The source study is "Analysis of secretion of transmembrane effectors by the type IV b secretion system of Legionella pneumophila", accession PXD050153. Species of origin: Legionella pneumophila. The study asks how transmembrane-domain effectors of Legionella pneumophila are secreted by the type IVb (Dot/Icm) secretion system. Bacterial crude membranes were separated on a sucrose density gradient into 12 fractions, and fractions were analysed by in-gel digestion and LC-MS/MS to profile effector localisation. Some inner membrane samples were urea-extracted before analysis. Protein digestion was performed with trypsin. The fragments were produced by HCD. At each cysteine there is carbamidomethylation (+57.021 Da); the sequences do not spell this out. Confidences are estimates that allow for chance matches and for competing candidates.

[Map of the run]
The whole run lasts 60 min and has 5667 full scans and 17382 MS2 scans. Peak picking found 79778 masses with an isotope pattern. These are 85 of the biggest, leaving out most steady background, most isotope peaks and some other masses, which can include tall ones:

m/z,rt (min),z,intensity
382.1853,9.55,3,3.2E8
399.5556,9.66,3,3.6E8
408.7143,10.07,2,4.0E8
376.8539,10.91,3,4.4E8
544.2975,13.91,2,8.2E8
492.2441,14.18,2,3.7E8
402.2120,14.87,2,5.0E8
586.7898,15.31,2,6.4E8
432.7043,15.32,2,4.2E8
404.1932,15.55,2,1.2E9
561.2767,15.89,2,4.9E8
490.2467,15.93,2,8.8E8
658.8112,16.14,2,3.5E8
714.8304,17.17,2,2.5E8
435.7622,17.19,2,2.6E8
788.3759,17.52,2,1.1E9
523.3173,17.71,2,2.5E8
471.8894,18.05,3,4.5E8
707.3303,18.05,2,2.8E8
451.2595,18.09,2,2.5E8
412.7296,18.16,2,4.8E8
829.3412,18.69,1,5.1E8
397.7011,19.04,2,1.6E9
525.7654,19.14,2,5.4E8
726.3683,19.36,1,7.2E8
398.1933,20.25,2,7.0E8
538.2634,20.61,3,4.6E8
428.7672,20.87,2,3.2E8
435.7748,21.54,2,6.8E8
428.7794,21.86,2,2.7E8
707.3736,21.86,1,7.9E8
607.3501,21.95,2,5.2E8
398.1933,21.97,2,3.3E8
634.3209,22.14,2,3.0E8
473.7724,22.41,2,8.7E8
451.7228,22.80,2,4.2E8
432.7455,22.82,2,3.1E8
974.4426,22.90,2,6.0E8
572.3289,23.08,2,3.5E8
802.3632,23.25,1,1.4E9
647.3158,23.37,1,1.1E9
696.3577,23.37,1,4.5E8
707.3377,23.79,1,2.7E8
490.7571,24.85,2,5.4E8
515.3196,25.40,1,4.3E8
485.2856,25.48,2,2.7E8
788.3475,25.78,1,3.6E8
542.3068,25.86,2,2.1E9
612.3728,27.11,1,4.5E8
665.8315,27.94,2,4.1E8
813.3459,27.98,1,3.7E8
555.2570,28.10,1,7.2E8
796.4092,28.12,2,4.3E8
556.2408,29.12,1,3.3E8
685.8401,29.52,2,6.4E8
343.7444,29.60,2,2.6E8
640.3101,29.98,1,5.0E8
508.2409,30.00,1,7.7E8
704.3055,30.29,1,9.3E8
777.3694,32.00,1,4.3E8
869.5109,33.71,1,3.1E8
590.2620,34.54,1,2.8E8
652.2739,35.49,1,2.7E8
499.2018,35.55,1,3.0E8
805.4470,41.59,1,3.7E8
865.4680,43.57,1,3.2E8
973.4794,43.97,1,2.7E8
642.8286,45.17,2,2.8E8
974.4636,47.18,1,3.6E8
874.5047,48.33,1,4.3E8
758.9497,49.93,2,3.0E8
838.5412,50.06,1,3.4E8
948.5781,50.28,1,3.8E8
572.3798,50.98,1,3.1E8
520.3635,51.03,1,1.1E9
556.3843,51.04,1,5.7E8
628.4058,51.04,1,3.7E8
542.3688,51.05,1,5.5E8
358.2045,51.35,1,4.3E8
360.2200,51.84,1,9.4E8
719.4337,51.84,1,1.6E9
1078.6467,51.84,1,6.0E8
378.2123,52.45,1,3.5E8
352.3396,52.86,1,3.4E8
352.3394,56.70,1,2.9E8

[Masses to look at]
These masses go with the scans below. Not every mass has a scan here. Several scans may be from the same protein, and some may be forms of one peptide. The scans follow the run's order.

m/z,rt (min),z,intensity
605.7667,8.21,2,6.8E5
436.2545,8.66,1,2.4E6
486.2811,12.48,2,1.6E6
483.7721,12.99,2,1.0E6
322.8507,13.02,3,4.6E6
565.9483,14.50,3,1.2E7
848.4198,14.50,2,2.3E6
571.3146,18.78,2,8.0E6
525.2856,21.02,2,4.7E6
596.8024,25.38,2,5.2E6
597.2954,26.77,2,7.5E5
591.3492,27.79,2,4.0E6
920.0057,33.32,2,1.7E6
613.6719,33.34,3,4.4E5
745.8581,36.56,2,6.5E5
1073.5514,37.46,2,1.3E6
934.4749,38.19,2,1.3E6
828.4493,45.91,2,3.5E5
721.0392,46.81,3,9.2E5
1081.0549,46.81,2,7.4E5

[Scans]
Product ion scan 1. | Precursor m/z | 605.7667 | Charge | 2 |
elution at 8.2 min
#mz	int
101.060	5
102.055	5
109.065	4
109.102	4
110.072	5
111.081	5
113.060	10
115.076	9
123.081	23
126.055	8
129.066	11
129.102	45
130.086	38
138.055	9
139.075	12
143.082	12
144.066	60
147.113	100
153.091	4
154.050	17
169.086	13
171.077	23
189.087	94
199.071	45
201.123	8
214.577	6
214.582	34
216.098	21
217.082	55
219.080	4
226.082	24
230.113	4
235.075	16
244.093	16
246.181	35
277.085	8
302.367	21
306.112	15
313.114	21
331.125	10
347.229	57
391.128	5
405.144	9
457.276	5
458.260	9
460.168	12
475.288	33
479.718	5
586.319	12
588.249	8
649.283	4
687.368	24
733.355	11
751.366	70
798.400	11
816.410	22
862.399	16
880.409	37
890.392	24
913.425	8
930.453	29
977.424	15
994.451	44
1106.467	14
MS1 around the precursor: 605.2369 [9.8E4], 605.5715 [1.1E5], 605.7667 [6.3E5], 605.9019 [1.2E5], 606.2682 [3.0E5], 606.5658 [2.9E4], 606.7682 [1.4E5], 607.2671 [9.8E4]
Match: DTNEM[Oxidation]EQTVK [0.99]
Protein: Inclusion membrane protein A (JBJ86_05480, A0AAN5PIM6)
Peak labels:
| m/z | ion |
|---|---|
| 147.113 | y1 |
| 246.181 | y2 |
| 347.229 | y3 |
| 475.288 | y4 |
| 751.366 | y6 |
| 880.409 | y7 |
| 994.451 | y8 |
| 217.082 | b2 |
| 331.125 | b3 |
| 460.168 | b4 |
| 129.102 | y1-H2O |
| 130.086 | y1-NH3 |
| 457.276 | y4-H2O |
| 458.260 | y4-NH3 |
| 586.319 | y5-H2O |
| 687.368 | y6-CH4SO |
| 733.355 | y6-H2O |
| 816.410 | y7-CH4SO |
| 862.399 | y7-H2O |
| 930.453 | y8-CH4SO |
| 977.424 | y8-NH3 |
| 199.071 | b2-H2O |
| 313.114 | b3-H2O |
| 189.087 | a2 |
| 201.123 | internal TV |
| 216.098 | internal TN |
| 226.082 | internal NE-H2O |
| 230.113 | internal QT |
| 244.093 | internal NE |
| 277.085 | internal EM[Oxidation] |
| 391.128 | internal NEM[Oxidation] |
| 405.144 | internal M[Oxidation]EQ |
| 102.055 | immonium E |

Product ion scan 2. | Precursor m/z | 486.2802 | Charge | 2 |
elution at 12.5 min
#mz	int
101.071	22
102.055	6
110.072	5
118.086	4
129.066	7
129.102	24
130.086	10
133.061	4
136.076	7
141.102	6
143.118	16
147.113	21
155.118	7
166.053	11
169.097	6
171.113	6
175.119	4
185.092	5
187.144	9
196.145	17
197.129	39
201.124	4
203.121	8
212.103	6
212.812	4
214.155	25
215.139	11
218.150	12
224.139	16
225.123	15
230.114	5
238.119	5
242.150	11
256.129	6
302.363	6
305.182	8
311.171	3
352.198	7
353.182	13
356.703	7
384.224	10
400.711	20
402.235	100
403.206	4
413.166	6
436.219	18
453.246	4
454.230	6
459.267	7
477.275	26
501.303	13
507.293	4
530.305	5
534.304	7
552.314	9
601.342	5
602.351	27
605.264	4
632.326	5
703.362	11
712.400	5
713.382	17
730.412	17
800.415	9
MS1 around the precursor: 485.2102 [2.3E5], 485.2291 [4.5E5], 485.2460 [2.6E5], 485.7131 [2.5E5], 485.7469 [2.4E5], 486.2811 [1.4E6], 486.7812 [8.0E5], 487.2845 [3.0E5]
Match: QLQTVPSAK [0.99]
Protein: Phosphoglucosamine mutase (glmM, Q5ZRT4)
Peak labels:
| m/z | ion |
|---|---|
| 147.113 | y1 |
| 218.150 | y2 |
| 305.182 | y3 |
| 402.235 | y4 |
| 501.303 | y5 |
| 602.351 | y6 |
| 730.412 | y7 |
| 242.150 | b2 |
| 129.102 | y1-H2O |
| 130.086 | y1-NH3 |
| 201.124 | y2-NH3 |
| 384.224 | y4-H2O |
| 712.400 | y7-H2O |
| 713.382 | y7-NH3 |
| 356.703 | y7-H2O^2+ |
| 224.139 | b2-H2O |
| 225.123 | b2-NH3 |
| 352.198 | b3-H2O |
| 353.182 | b3-NH3 |
| 453.246 | b4-H2O |
| 454.230 | b4-NH3 |
| 552.314 | b5-H2O |
| 101.071 | a1 |
| 214.155 | a2 |
| 477.275 | precursor-H2O^2+ |
| 185.092 | internal PS |
| 197.129 | internal VP |
| 212.103 | internal QT-H2O |
| 230.114 | internal QT |
| 238.119 | internal PSA-H2O |
| 256.129 | internal PSA |

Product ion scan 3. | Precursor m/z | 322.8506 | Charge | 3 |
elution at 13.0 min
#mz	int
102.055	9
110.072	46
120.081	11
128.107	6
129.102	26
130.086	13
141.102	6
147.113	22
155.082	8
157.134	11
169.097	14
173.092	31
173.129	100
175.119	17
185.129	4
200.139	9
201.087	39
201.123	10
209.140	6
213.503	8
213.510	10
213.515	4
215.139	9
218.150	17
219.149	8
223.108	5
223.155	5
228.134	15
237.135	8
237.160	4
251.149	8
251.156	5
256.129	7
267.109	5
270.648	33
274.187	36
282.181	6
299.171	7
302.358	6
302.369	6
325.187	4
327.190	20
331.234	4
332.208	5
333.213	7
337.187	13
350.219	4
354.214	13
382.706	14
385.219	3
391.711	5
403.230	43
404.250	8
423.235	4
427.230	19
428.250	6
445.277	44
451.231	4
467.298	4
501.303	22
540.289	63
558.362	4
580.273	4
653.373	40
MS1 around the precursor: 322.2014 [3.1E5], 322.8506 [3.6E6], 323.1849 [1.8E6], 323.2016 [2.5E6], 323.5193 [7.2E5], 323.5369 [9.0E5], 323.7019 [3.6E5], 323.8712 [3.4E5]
Match: IAELHEVR [0.99]
Protein: Inclusion membrane protein A (JBJ86_05480, A0AAN5PIM6)
Peak labels:
| m/z | ion |
|---|---|
| 175.119 | y1 |
| 274.187 | y2 |
| 403.230 | y3 |
| 540.289 | y4 |
| 270.648 | y4^2+ |
| 653.373 | y5 |
| 327.190 | y5^2+ |
| 391.711 | y6^2+ |
| 427.230 | y7^2+ |
| 185.129 | b2 |
| 385.219 | y3-H2O |
| 382.706 | y6-H2O^2+ |
| 157.134 | a2 |
| 451.231 | internal AELH |
| 102.055 | immonium E |
| 110.072 | immonium H |

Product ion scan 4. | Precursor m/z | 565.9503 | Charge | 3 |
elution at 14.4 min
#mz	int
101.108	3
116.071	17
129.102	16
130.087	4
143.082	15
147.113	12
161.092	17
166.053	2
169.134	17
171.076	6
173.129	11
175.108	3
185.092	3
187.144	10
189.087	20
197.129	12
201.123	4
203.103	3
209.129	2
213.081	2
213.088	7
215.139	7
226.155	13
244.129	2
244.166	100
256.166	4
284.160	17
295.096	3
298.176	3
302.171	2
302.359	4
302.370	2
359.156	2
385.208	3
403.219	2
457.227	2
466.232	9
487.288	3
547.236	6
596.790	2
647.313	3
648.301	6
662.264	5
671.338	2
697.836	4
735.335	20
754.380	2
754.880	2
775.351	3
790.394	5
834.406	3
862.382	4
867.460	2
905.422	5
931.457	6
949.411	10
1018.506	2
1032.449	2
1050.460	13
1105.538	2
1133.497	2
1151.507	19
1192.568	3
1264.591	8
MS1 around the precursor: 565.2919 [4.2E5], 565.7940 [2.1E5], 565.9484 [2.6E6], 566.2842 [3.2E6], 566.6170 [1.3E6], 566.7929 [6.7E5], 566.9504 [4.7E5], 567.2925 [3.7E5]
Match: STITTSSLDSTDKDPK [0.99]
Protein: Inclusion membrane protein A (JBJ86_05480, A0AAN5PIM6)
Peak labels:
| m/z | ion |
|---|---|
| 147.113 | y1 |
| 244.166 | y2 |
| 487.288 | y4 |
| 790.394 | y7 |
| 905.422 | y8 |
| 1018.506 | y9 |
| 1105.538 | y10 |
| 1192.568 | y11 |
| 596.790 | y11^2+ |
| 647.313 | y12^2+ |
| 697.836 | y13^2+ |
| 754.380 | y14^2+ |
| 189.087 | b2 |
| 302.171 | b3 |
| 403.219 | b4 |
| 129.102 | y1-H2O |
| 130.087 | y1-NH3 |
| 226.155 | y2-H2O |
| 171.076 | b2-H2O |
| 284.160 | b3-H2O |
| 385.208 | b4-H2O |
| 161.092 | a2 |
| 173.129 | internal SL-CO |
| 175.108 | internal TT-CO |
| 185.092 | internal DP-CO |
| 187.144 | internal TI-CO |
| 197.129 | internal TI-H2O |
| 201.123 | internal SL |
| 203.103 | internal TT |
| 213.088 | internal DP |
| 215.139 | internal TI |
| 244.129 | internal DK |
| 359.156 | internal DKD |
| 101.108 | immonium K |
| 754.880 | y14^2+ isotope |

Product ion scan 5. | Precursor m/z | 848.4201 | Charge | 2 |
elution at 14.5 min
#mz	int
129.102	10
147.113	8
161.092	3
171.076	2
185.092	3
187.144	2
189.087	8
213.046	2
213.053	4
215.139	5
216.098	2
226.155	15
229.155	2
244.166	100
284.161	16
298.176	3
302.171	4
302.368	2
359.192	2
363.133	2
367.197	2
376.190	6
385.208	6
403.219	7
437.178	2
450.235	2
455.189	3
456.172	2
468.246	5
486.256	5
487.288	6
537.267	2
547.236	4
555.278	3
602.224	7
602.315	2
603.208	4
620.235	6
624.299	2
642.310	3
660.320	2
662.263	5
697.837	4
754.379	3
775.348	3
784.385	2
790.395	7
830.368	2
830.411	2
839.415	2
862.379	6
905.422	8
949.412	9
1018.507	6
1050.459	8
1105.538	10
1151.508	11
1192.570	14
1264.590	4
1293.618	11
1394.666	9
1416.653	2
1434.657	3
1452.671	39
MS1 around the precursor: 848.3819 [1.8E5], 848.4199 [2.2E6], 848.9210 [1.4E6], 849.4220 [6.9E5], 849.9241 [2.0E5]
Same neutral mass as scan 4, at another charge and at about the same time. Shared peaks include that scan's y4, y7, y8, y9, y10, y11, y13^2+ and y14^2+.
Match: STITTSSLDSTDKDPK [0.99]
Protein: Inclusion membrane protein A (JBJ86_05480, A0AAN5PIM6)
Peak labels:
| m/z | ion |
|---|---|
| 147.113 | y1 |
| 244.166 | y2 |
| 359.192 | y3 |
| 487.288 | y4 |
| 602.315 | y5 |
| 790.395 | y7 |
| 905.422 | y8 |
| 1018.507 | y9 |
| 1105.538 | y10 |
| 1192.570 | y11 |
| 1293.618 | y12 |
| 1394.666 | y13 |
| 697.837 | y13^2+ |
| 754.379 | y14^2+ |
| 189.087 | b2 |
| 302.171 | b3 |
| 403.219 | b4 |
| 1452.671 | b14 |
| 129.102 | y1-H2O |
| 226.155 | y2-H2O |
| 171.076 | b2-H2O |
| 284.161 | b3-H2O |
| 385.208 | b4-H2O |
| 486.256 | b5-H2O |
| 660.320 | b7-H2O |
| 1434.657 | b14-H2O |
| 161.092 | a2 |
| 839.415 | precursor-H2O^2+ |
| 187.144 | internal TI-CO |
| 215.139 | internal TI |

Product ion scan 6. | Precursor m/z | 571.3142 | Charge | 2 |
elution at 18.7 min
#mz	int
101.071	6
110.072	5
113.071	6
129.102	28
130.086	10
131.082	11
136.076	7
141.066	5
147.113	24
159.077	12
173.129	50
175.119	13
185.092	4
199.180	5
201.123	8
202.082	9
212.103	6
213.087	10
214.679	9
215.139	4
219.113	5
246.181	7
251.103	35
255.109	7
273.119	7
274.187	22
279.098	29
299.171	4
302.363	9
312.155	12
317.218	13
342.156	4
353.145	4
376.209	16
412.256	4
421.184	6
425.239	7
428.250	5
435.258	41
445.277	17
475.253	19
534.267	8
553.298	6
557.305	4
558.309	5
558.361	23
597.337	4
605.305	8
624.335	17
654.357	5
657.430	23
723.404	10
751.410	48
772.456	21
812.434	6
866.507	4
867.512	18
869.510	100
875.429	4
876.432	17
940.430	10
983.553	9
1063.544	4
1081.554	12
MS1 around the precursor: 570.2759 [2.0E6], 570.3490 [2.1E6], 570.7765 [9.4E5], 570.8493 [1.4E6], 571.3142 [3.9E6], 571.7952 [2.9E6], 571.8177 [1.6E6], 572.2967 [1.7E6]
Match: ASNPDVIQAVK [0.99]
Protein: Phosphoglucosamine mutase (glmM, Q5ZRT4)
Peak labels:
| m/z | ion |
|---|---|
| 147.113 | y1 |
| 246.181 | y2 |
| 317.218 | y3 |
| 445.277 | y4 |
| 558.361 | y5 |
| 657.430 | y6 |
| 772.456 | y7 |
| 869.510 | y8 |
| 435.258 | y8^2+ |
| 983.553 | y9 |
| 159.077 | b2 |
| 273.119 | b3 |
| 129.102 | y1-H2O |
| 130.086 | y1-NH3 |
| 428.250 | y4-NH3 |
| 141.066 | b2-H2O |
| 255.109 | b3-H2O |
| 353.145 | b4-NH3 |
| 131.082 | a2 |
| 299.171 | internal QAV |
| 312.155 | internal PDV |
| 412.256 | internal VIQA |
| 425.239 | internal PDVI |
| 553.298 | internal PDVIQ |
| 624.335 | internal PDVIQA |
| 101.071 | immonium Q |

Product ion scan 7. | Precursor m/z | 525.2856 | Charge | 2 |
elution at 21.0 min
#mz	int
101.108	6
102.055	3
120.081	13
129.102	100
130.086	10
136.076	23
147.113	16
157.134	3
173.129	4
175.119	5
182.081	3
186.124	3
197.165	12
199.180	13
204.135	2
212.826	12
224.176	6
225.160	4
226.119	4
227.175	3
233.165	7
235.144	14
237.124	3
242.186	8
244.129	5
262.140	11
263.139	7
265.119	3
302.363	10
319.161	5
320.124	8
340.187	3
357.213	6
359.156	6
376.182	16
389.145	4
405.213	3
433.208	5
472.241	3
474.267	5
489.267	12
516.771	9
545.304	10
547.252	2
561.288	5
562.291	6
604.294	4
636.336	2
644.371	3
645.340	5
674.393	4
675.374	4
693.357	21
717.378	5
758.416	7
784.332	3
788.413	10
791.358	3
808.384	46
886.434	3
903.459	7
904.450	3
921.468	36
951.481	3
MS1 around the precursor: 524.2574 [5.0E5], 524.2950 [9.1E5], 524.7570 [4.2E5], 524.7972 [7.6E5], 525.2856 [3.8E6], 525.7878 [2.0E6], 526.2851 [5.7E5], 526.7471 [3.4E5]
Match: KLDGFLNDK [0.99]
Protein: Inclusion membrane protein A (JBJ86_05480, A0AAN5PIM6)
Peak labels:
| m/z | ion |
|---|---|
| 147.113 | y1 |
| 262.140 | y2 |
| 376.182 | y3 |
| 489.267 | y4 |
| 636.336 | y5 |
| 693.357 | y6 |
| 808.384 | y7 |
| 921.468 | y8 |
| 242.186 | b2 |
| 357.213 | b3 |
| 674.393 | b6 |
| 903.459 | b8 |
| 129.102 | y1-H2O |
| 130.086 | y1-NH3 |
| 244.129 | y2-H2O |
| 359.156 | y3-NH3 |
| 472.241 | y4-NH3 |
| 791.358 | y7-NH3 |
| 224.176 | b2-H2O |
| 225.160 | b2-NH3 |
| 340.187 | b3-NH3 |
| 886.434 | b8-NH3 |
| 101.108 | a1 |
| 516.771 | precursor-NH3^2+ |
| 320.124 | internal DGF |
| 433.208 | internal LDGF |
| 120.081 | immonium F |

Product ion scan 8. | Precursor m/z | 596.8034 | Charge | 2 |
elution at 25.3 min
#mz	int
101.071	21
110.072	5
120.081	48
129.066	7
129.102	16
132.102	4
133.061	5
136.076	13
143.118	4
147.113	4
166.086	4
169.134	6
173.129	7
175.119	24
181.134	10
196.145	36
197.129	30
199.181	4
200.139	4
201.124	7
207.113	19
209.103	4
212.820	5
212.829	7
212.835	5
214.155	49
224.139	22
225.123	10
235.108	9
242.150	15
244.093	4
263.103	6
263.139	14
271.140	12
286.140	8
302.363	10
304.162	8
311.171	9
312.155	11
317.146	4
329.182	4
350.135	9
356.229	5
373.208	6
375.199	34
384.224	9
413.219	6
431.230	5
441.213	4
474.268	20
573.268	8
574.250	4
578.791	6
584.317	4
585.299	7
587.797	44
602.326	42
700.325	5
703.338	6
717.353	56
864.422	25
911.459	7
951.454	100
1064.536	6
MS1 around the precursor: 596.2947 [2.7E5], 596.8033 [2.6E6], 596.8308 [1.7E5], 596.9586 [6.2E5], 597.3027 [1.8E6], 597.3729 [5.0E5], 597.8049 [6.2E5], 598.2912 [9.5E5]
Match: QLSFDQVAER [0.99]
Protein: Inclusion membrane protein A (JBJ86_05480, A0AAN5PIM6)
Peak labels:
| m/z | ion |
|---|---|
| 175.119 | y1 |
| 304.162 | y2 |
| 375.199 | y3 |
| 474.268 | y4 |
| 602.326 | y5 |
| 717.353 | y6 |
| 864.422 | y7 |
| 951.454 | y8 |
| 1064.536 | y9 |
| 242.150 | b2 |
| 329.182 | b3 |
| 584.317 | y5-H2O |
| 585.299 | y5-NH3 |
| 700.325 | y6-NH3 |
| 224.139 | b2-H2O |
| 225.123 | b2-NH3 |
| 311.171 | b3-H2O |
| 312.155 | b3-NH3 |
| 573.268 | b5-H2O |
| 574.250 | b5-NH3 |
| 101.071 | a1 |
| 214.155 | a2 |
| 587.797 | precursor-H2O^2+ |
| 173.129 | internal LS-CO |
| 201.124 | internal LS |
| 207.113 | internal SF-CO |
| 235.108 | internal SF |
| 244.093 | internal DQ |
| 263.103 | internal FD |
| 350.135 | internal SFD |
| 120.081 | immonium F |

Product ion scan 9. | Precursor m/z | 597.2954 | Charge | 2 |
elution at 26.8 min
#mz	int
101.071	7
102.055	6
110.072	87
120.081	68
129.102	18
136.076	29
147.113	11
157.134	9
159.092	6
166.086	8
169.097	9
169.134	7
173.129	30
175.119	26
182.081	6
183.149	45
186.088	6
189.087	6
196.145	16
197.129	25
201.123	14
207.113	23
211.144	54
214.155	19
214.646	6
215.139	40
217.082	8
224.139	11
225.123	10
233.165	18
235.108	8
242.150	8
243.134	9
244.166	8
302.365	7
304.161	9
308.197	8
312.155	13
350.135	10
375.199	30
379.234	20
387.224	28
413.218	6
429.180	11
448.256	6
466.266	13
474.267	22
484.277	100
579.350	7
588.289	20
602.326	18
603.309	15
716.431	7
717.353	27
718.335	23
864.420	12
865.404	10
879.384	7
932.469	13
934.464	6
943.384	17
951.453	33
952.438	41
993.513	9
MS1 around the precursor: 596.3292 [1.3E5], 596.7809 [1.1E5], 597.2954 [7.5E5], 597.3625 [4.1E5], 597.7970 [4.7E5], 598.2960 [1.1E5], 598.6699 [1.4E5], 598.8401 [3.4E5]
Compared with scan 8, this peptide measures about 0.98 Da heavier. The peaks in common include that scan's b2, y1, y2, y3 and y4. Shifted by that mass: scan 8's y5 to 603.309, y6 to 718.335, y7 to 865.404, y8 to 952.438.
Match: QLSFDQ[Deamidated]VAER [0.60]; Q[Deamidated]LSFDQVAER [0.30]
The doubt is over which residue is modified.
Protein: Inclusion membrane protein A (JBJ86_05480, A0AAN5PIM6)
Peak labels under the best match:
| m/z | ion |
|---|---|
| 175.119 | y1 |
| 304.161 | y2 |
| 375.199 | y3 |
| 474.267 | y4 |
| 603.309 | y5 |
| 718.335 | y6 |
| 865.404 | y7 |
| 952.438 | y8 |
| 242.150 | b2 |
| 224.139 | b2-H2O |
| 225.123 | b2-NH3 |
| 312.155 | b3-NH3 |
| 101.071 | a1 |
| 214.155 | a2 |
| 588.289 | precursor-H2O^2+ |
| 350.135 | internal SFD |
| 102.055 | immonium E |
| 120.081 | immonium F |

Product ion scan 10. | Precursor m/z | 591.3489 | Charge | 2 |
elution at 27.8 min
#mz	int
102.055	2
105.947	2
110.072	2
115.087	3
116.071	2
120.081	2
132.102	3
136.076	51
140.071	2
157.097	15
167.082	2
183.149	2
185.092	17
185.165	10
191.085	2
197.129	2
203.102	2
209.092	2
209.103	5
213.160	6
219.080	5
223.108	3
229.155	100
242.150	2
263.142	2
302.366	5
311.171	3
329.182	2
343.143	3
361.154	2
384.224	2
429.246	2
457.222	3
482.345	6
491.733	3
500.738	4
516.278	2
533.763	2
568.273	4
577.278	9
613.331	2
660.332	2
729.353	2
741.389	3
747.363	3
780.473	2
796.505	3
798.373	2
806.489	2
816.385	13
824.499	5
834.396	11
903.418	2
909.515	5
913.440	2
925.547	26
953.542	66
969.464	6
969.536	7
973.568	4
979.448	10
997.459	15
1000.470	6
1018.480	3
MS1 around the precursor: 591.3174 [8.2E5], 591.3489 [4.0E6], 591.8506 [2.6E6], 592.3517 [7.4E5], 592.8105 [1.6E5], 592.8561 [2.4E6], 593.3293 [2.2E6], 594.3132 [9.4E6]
Match: VLLRPSGTEPL [0.99]
Protein: Phosphoglucosamine mutase (glmM, Q5ZRT4)
Peak labels:
| m/z | ion |
|---|---|
| 132.102 | y1 |
| 229.155 | y2 |
| 969.536 | y9 |
| 213.160 | b2 |
| 482.345 | b4 |
| 824.499 | b8 |
| 953.542 | b9 |
| 806.489 | b8-H2O |
| 185.165 | a2 |
| 796.505 | a8 |
| 925.547 | a9 |
| 157.097 | internal PS-CO |
| 167.082 | internal PS-H2O |
| 185.092 | internal PS |
| 102.055 | immonium E |

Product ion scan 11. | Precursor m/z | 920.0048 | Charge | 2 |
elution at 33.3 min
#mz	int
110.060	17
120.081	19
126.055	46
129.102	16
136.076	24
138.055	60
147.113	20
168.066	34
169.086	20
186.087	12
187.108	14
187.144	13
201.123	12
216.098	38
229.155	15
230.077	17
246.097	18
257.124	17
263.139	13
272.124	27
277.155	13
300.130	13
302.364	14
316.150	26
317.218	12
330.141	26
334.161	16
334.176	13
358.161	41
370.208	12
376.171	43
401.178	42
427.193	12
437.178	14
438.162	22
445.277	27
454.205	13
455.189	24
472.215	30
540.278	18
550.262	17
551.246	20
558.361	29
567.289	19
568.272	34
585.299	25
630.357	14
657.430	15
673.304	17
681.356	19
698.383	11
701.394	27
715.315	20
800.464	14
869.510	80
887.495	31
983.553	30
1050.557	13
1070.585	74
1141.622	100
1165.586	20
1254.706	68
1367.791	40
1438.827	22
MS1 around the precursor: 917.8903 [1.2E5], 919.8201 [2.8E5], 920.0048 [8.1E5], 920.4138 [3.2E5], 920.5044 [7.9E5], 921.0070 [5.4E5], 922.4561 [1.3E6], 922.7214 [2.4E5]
Compared with scan 6, the neutral mass is about 697.38 Da heavier. Shared peaks include scan 6's y1, y3, y4, y5, y6, y8 and y9.
Match: TNNAALLASNPDVIQAVK [0.99]
Protein: Phosphoglucosamine mutase (glmM, Q5ZRT4)
Peak labels:
| m/z | ion |
|---|---|
| 147.113 | y1 |
| 317.218 | y3 |
| 445.277 | y4 |
| 558.361 | y5 |
| 657.430 | y6 |
| 869.510 | y8 |
| 983.553 | y9 |
| 1070.585 | y10 |
| 1141.622 | y11 |
| 1254.706 | y12 |
| 1367.791 | y13 |
| 1438.827 | y14 |
| 216.098 | b2 |
| 330.141 | b3 |
| 401.178 | b4 |
| 472.215 | b5 |
| 585.299 | b6 |
| 698.383 | b7 |
| 129.102 | y1-H2O |
| 229.155 | y2-NH3 |
| 454.205 | b5-H2O |
| 455.189 | b5-NH3 |
| 567.289 | b6-H2O |
| 568.272 | b6-NH3 |
| 681.356 | b7-NH3 |
| 186.087 | internal NA |
| 257.124 | internal NAA |
| 300.130 | internal NNA |
| 370.208 | internal NAAL |

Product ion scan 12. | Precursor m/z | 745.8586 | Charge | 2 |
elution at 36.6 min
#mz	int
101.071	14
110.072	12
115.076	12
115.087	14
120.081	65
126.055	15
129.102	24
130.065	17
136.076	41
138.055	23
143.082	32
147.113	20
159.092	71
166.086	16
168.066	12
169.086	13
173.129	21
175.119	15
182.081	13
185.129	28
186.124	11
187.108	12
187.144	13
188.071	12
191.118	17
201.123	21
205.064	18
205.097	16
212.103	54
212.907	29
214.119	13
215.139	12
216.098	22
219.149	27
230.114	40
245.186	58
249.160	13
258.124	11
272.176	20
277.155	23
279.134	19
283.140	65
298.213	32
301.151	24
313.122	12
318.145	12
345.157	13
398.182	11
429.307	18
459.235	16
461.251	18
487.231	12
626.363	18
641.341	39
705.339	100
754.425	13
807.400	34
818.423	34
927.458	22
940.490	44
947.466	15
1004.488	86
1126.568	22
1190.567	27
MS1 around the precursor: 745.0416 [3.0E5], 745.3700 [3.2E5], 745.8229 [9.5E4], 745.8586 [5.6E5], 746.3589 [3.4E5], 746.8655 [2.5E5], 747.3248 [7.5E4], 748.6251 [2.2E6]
Match: AASAWGELPM[Oxidation]WQK [0.99]
Protein: Inclusion membrane protein A (JBJ86_05480, A0AAN5PIM6)
Peak labels:
| m/z | ion |
|---|---|
| 147.113 | y1 |
| 461.251 | y3 |
| 705.339 | y5 |
| 818.423 | y6 |
| 947.466 | y7 |
| 1004.488 | y8 |
| 1190.567 | y9 |
| 143.082 | b2 |
| 230.114 | b3 |
| 301.151 | b4 |
| 487.231 | b5 |
| 129.102 | y1-H2O |
| 641.341 | y5-CH4SO |
| 754.425 | y6-CH4SO |
| 940.490 | y8-CH4SO |
| 1126.568 | y9-CH4SO |
| 212.103 | b3-H2O |
| 283.140 | b4-H2O |
| 115.087 | a2 |
| 459.235 | a5 |
| 345.157 | internal SAW |
| 101.071 | immonium Q |
| 159.092 | immonium W |

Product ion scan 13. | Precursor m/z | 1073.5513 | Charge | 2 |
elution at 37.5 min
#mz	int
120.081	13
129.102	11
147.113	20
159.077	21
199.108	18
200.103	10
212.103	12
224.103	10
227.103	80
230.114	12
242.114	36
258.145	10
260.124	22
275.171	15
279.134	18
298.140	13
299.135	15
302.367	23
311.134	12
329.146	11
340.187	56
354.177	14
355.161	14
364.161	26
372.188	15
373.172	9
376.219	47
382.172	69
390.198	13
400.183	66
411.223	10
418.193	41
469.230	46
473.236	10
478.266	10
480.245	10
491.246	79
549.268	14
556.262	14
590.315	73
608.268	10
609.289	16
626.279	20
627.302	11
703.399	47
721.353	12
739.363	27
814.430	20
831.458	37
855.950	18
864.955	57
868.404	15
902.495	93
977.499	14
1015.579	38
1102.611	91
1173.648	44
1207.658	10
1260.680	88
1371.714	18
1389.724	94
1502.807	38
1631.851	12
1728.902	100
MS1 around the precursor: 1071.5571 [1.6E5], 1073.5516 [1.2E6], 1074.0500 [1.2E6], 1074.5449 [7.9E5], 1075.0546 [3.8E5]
Match: ASTGTPEIESASLAQIVDTQK [0.99]
Protein: Inclusion membrane protein A (JBJ86_05480, A0AAN5PIM6)
Peak labels:
| m/z | ion |
|---|---|
| 147.113 | y1 |
| 275.171 | y2 |
| 376.219 | y3 |
| 491.246 | y4 |
| 590.315 | y5 |
| 703.399 | y6 |
| 831.458 | y7 |
| 902.495 | y8 |
| 1015.579 | y9 |
| 1102.611 | y10 |
| 1173.648 | y11 |
| 1260.680 | y12 |
| 1389.724 | y13 |
| 1502.807 | y14 |
| 1631.851 | y15 |
| 1728.902 | y16 |
| 864.955 | y16^2+ |
| 159.077 | b2 |
| 260.124 | b3 |
| 418.193 | b5 |
| 129.102 | y1-H2O |
| 258.145 | y2-NH3 |
| 473.236 | y4-H2O |
| 814.430 | y7-NH3 |
| 1371.714 | y13-H2O |
| 855.950 | y16-H2O^2+ |
| 242.114 | b3-H2O |
| 299.135 | b4-H2O |
| 400.183 | b5-H2O |
| 626.279 | b7-H2O |
| 739.363 | b8-H2O |
| 868.404 | b9-H2O |
| 390.198 | a5 |
| 199.108 | internal TP |
| 200.103 | internal AQ |
| 212.103 | internal TQ-H2O |
| 227.103 | internal PE |
| 230.114 | internal TQ |
| 340.187 | internal PEI |
| 469.230 | internal PEIE |
| 556.262 | internal PEIES |
| 627.302 | internal PEIESA |

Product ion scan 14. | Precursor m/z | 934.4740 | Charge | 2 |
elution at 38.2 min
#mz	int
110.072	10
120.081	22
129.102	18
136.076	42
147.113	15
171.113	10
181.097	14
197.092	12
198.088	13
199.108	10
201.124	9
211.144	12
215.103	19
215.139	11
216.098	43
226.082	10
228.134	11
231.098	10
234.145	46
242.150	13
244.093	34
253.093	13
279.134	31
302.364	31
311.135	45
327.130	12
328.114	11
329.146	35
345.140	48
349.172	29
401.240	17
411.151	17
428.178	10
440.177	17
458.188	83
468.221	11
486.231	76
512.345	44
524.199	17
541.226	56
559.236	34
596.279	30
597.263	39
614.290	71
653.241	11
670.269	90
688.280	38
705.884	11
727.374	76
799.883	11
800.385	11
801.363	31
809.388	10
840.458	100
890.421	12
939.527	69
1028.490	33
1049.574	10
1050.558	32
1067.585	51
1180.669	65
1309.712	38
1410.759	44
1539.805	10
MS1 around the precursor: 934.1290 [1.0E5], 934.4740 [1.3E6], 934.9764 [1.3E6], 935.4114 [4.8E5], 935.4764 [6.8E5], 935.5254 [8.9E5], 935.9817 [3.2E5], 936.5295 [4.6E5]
Match: [Acetyl]-ATNETELQVLIQHDSK [0.99]
Protein: Inclusion membrane protein A (JBJ86_05480, A0AAN5PIM6)
Peak labels:
| m/z | ion |
|---|---|
| 147.113 | y1 |
| 234.145 | y2 |
| 349.172 | y3 |
| 486.231 | y4 |
| 614.290 | y5 |
| 727.374 | y6 |
| 840.458 | y7 |
| 939.527 | y8 |
| 1067.585 | y9 |
| 1180.669 | y10 |
| 1309.712 | y11 |
| 1410.759 | y12 |
| 705.884 | y12^2+ |
| 1539.805 | y13 |
| 215.103 | b2 |
| 329.146 | b3 |
| 458.188 | b4 |
| 559.236 | b5 |
| 688.280 | b6 |
| 801.363 | b7 |
| 1028.490 | b9 |
| 129.102 | y1-H2O |
| 468.221 | y4-H2O |
| 596.279 | y5-H2O |
| 597.263 | y5-NH3 |
| 1049.574 | y9-H2O |
| 1050.558 | y9-NH3 |
| 197.092 | b2-H2O |
| 311.135 | b3-H2O |
| 440.177 | b4-H2O |
| 541.226 | b5-H2O |
| 670.269 | b6-H2O |
| 809.388 | b14-NH3^2+ |
| 198.088 | internal TN-H2O |
| 216.098 | internal TN |
| 226.082 | internal NE-H2O |
| 228.134 | internal QV |
| 231.098 | internal ET |
| 242.150 | internal LQ |
| 244.093 | internal NE |
| 253.093 | internal HD |
| 327.130 | internal TNE-H2O |
| 345.140 | internal TNE |
| 110.072 | immonium H |

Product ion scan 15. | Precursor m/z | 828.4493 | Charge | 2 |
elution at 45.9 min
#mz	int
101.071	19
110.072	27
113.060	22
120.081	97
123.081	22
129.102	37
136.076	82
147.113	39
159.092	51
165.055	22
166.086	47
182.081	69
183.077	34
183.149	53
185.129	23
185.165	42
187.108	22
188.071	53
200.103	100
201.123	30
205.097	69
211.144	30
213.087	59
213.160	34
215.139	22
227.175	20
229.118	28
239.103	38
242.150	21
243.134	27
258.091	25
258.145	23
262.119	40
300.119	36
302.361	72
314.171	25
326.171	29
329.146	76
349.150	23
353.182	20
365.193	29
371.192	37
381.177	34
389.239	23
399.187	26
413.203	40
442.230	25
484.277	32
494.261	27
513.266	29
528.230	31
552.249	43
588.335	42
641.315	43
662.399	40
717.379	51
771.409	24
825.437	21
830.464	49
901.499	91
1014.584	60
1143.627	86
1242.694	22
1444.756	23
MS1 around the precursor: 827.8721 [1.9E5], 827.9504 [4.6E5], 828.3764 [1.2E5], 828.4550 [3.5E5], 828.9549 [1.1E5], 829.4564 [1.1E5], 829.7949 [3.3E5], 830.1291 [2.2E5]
Match: LPDSVELAIEAQLEK isolated at M+1 [0.99]
Protein: Phosphoglucosamine mutase (glmM, Q5ZRT4)
Peak labels:
| m/z | ion |
|---|---|
| 147.113 | y1 |
| 389.239 | y3 |
| 588.335 | y5 |
| 717.379 | y6 |
| 830.464 | y7 |
| 901.499 | y8 |
| 1014.584 | y9 |
| 1143.627 | y10 |
| 1242.694 | y11 |
| 1444.756 | y13 |
| 771.409 | y14^2+ |
| 211.144 | b2 |
| 326.171 | b3 |
| 413.203 | b4 |
| 641.315 | b6 |
| 825.437 | b8 |
| 129.102 | y1-H2O |
| 258.145 | y2-H2O |
| 494.261 | b5-H2O |
| 183.149 | a2 |
| 300.119 | internal PDS |
| 314.171 | internal ELA |
| 329.146 | internal EAQ |
| 353.182 | internal QLE-H2O |
| 371.192 | internal QLE |
| 399.187 | internal PDSV |
| 442.230 | internal IEAQ |
| 528.230 | internal PDSVE |
| 101.071 | immonium Q |

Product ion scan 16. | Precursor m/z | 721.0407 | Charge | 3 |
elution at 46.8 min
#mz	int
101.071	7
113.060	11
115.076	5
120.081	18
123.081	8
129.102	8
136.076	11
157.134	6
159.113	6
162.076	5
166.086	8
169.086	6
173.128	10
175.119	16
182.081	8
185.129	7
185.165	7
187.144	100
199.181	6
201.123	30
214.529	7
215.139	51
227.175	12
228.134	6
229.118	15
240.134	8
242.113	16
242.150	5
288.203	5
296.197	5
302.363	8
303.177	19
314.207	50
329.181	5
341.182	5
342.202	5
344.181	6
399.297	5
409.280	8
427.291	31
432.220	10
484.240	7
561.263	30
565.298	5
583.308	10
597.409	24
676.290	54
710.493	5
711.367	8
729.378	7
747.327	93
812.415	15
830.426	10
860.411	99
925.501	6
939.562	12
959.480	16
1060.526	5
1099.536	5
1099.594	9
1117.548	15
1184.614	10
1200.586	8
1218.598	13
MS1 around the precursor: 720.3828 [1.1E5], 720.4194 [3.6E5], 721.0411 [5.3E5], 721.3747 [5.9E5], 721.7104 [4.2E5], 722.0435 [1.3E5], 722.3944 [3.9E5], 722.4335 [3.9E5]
Match: TLEGTVQTLTGTVIADEEQR [0.99]
Protein: Inclusion membrane protein A (JBJ86_05480, A0AAN5PIM6)
Peak labels:
| m/z | ion |
|---|---|
| 175.119 | y1 |
| 303.177 | y2 |
| 432.220 | y3 |
| 561.263 | y4 |
| 676.290 | y5 |
| 747.327 | y6 |
| 860.411 | y7 |
| 959.480 | y8 |
| 1060.526 | y9 |
| 1117.548 | y10 |
| 1218.598 | y11 |
| 215.139 | b2 |
| 344.181 | b3 |
| 729.378 | b7 |
| 830.426 | b8 |
| 1099.536 | y10-H2O |
| 1200.586 | y11-H2O |
| 484.240 | b5-H2O |
| 583.308 | b6-H2O |
| 711.367 | b7-H2O |
| 812.415 | b8-H2O |
| 925.501 | b9-H2O |
| 1184.614 | b12-H2O |
| 187.144 | a2 |
| 157.134 | internal IA-CO |
| 173.128 | internal TV-CO |
| 185.129 | internal IA |
| 201.123 | internal TV |
| 228.134 | internal VQ |
| 296.197 | internal TVI-H2O |
| 314.207 | internal TVI |
| 329.181 | internal TVQ |
| 101.071 | immonium Q |

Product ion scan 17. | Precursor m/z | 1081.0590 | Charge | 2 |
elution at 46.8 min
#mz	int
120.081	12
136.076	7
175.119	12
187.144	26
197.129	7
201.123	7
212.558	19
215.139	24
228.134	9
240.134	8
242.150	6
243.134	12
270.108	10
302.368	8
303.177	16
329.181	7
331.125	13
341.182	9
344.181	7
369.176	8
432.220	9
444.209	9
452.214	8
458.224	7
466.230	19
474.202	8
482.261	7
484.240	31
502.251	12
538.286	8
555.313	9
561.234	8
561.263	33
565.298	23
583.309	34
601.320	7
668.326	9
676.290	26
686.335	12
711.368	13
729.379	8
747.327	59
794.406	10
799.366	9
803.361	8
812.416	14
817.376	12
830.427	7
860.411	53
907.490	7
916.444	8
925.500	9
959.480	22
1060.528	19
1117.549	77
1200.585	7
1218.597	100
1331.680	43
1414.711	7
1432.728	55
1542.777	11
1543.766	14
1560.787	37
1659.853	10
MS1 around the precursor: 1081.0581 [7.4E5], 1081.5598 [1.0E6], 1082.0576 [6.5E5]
Same neutral mass as scan 16, at another charge and at about the same time. Shared peaks include that scan's y4, y5, y6, y7, y8, y9, y10 and y11.
Match: TLEGTVQTLTGTVIADEEQR [0.99]
Protein: Inclusion membrane protein A (JBJ86_05480, A0AAN5PIM6)
Peak labels:
| m/z | ion |
|---|---|
| 175.119 | y1 |
| 303.177 | y2 |
| 432.220 | y3 |
| 561.263 | y4 |
| 676.290 | y5 |
| 747.327 | y6 |
| 860.411 | y7 |
| 959.480 | y8 |
| 1060.528 | y9 |
| 1117.549 | y10 |
| 1218.597 | y11 |
| 1331.680 | y12 |
| 1432.728 | y13 |
| 1560.787 | y14 |
| 1659.853 | y15 |
| 215.139 | b2 |
| 344.181 | b3 |
| 502.251 | b5 |
| 601.320 | b6 |
| 729.379 | b7 |
| 830.427 | b8 |
| 1200.585 | y11-H2O |
| 1414.711 | y13-H2O |
| 1542.777 | y14-H2O |
| 1543.766 | y14-NH3 |
| 197.129 | b2-H2O |
| 484.240 | b5-H2O |
| 583.309 | b6-H2O |
| 711.368 | b7-H2O |
| 812.416 | b8-H2O |
| 925.500 | b9-H2O |
| 187.144 | a2 |
| 201.123 | internal TV |
| 228.134 | internal VQ |
| 243.134 | internal LE |
| 329.181 | internal TVQ |

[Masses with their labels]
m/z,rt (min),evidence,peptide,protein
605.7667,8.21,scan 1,DTNEM[Oxidation]EQTVK,Inclusion membrane protein A (A0AAN5PIM6)
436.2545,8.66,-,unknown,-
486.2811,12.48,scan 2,QLQTVPSAK,glmM
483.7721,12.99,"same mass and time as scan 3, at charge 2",IAELHEVR,Inclusion membrane protein A (A0AAN5PIM6)
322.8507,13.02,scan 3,IAELHEVR,Inclusion membrane protein A (A0AAN5PIM6)
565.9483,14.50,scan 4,STITTSSLDSTDKDPK,Inclusion membrane protein A (A0AAN5PIM6)
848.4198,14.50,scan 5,STITTSSLDSTDKDPK,Inclusion membrane protein A (A0AAN5PIM6)
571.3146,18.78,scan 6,ASNPDVIQAVK,glmM
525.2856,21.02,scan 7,KLDGFLNDK,Inclusion membrane protein A (A0AAN5PIM6)
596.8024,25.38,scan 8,QLSFDQVAER,Inclusion membrane protein A (A0AAN5PIM6)
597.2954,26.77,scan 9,QLSFDQ[Deamidated]VAER (site uncertain),Inclusion membrane protein A (A0AAN5PIM6)
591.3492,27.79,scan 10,VLLRPSGTEPL,glmM
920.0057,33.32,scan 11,TNNAALLASNPDVIQAVK,glmM
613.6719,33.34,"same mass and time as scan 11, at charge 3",TNNAALLASNPDVIQAVK,glmM
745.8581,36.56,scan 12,AASAWGELPM[Oxidation]WQK,Inclusion membrane protein A (A0AAN5PIM6)
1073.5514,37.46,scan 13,ASTGTPEIESASLAQIVDTQK,Inclusion membrane protein A (A0AAN5PIM6)
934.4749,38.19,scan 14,[Acetyl]-ATNETELQVLIQHDSK,Inclusion membrane protein A (A0AAN5PIM6)
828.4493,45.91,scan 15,LPDSVELAIEAQLEK isolated at M+1,glmM
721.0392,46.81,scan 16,TLEGTVQTLTGTVIADEEQR,Inclusion membrane protein A (A0AAN5PIM6)
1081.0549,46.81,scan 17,TLEGTVQTLTGTVIADEEQR,Inclusion membrane protein A (A0AAN5PIM6)

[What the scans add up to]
- Scans 1, 3, 4, 5, 7, 8, 9, 12, 13, 14, 16 and 17: 9 peptides of Inclusion membrane protein A (JBJ86_05480, A0AAN5PIM6). These scans cover residues 2-54, 80-92, 217-226, 264-271, 287-306 and 312-330 of its 425 residues.
- Scans 2, 6, 10, 11 and 15: 5 peptides of Phosphoglucosamine mutase (glmM, Q5ZRT4). These scans cover residues 121-144, 378-395 and 407-417 of its 455 residues.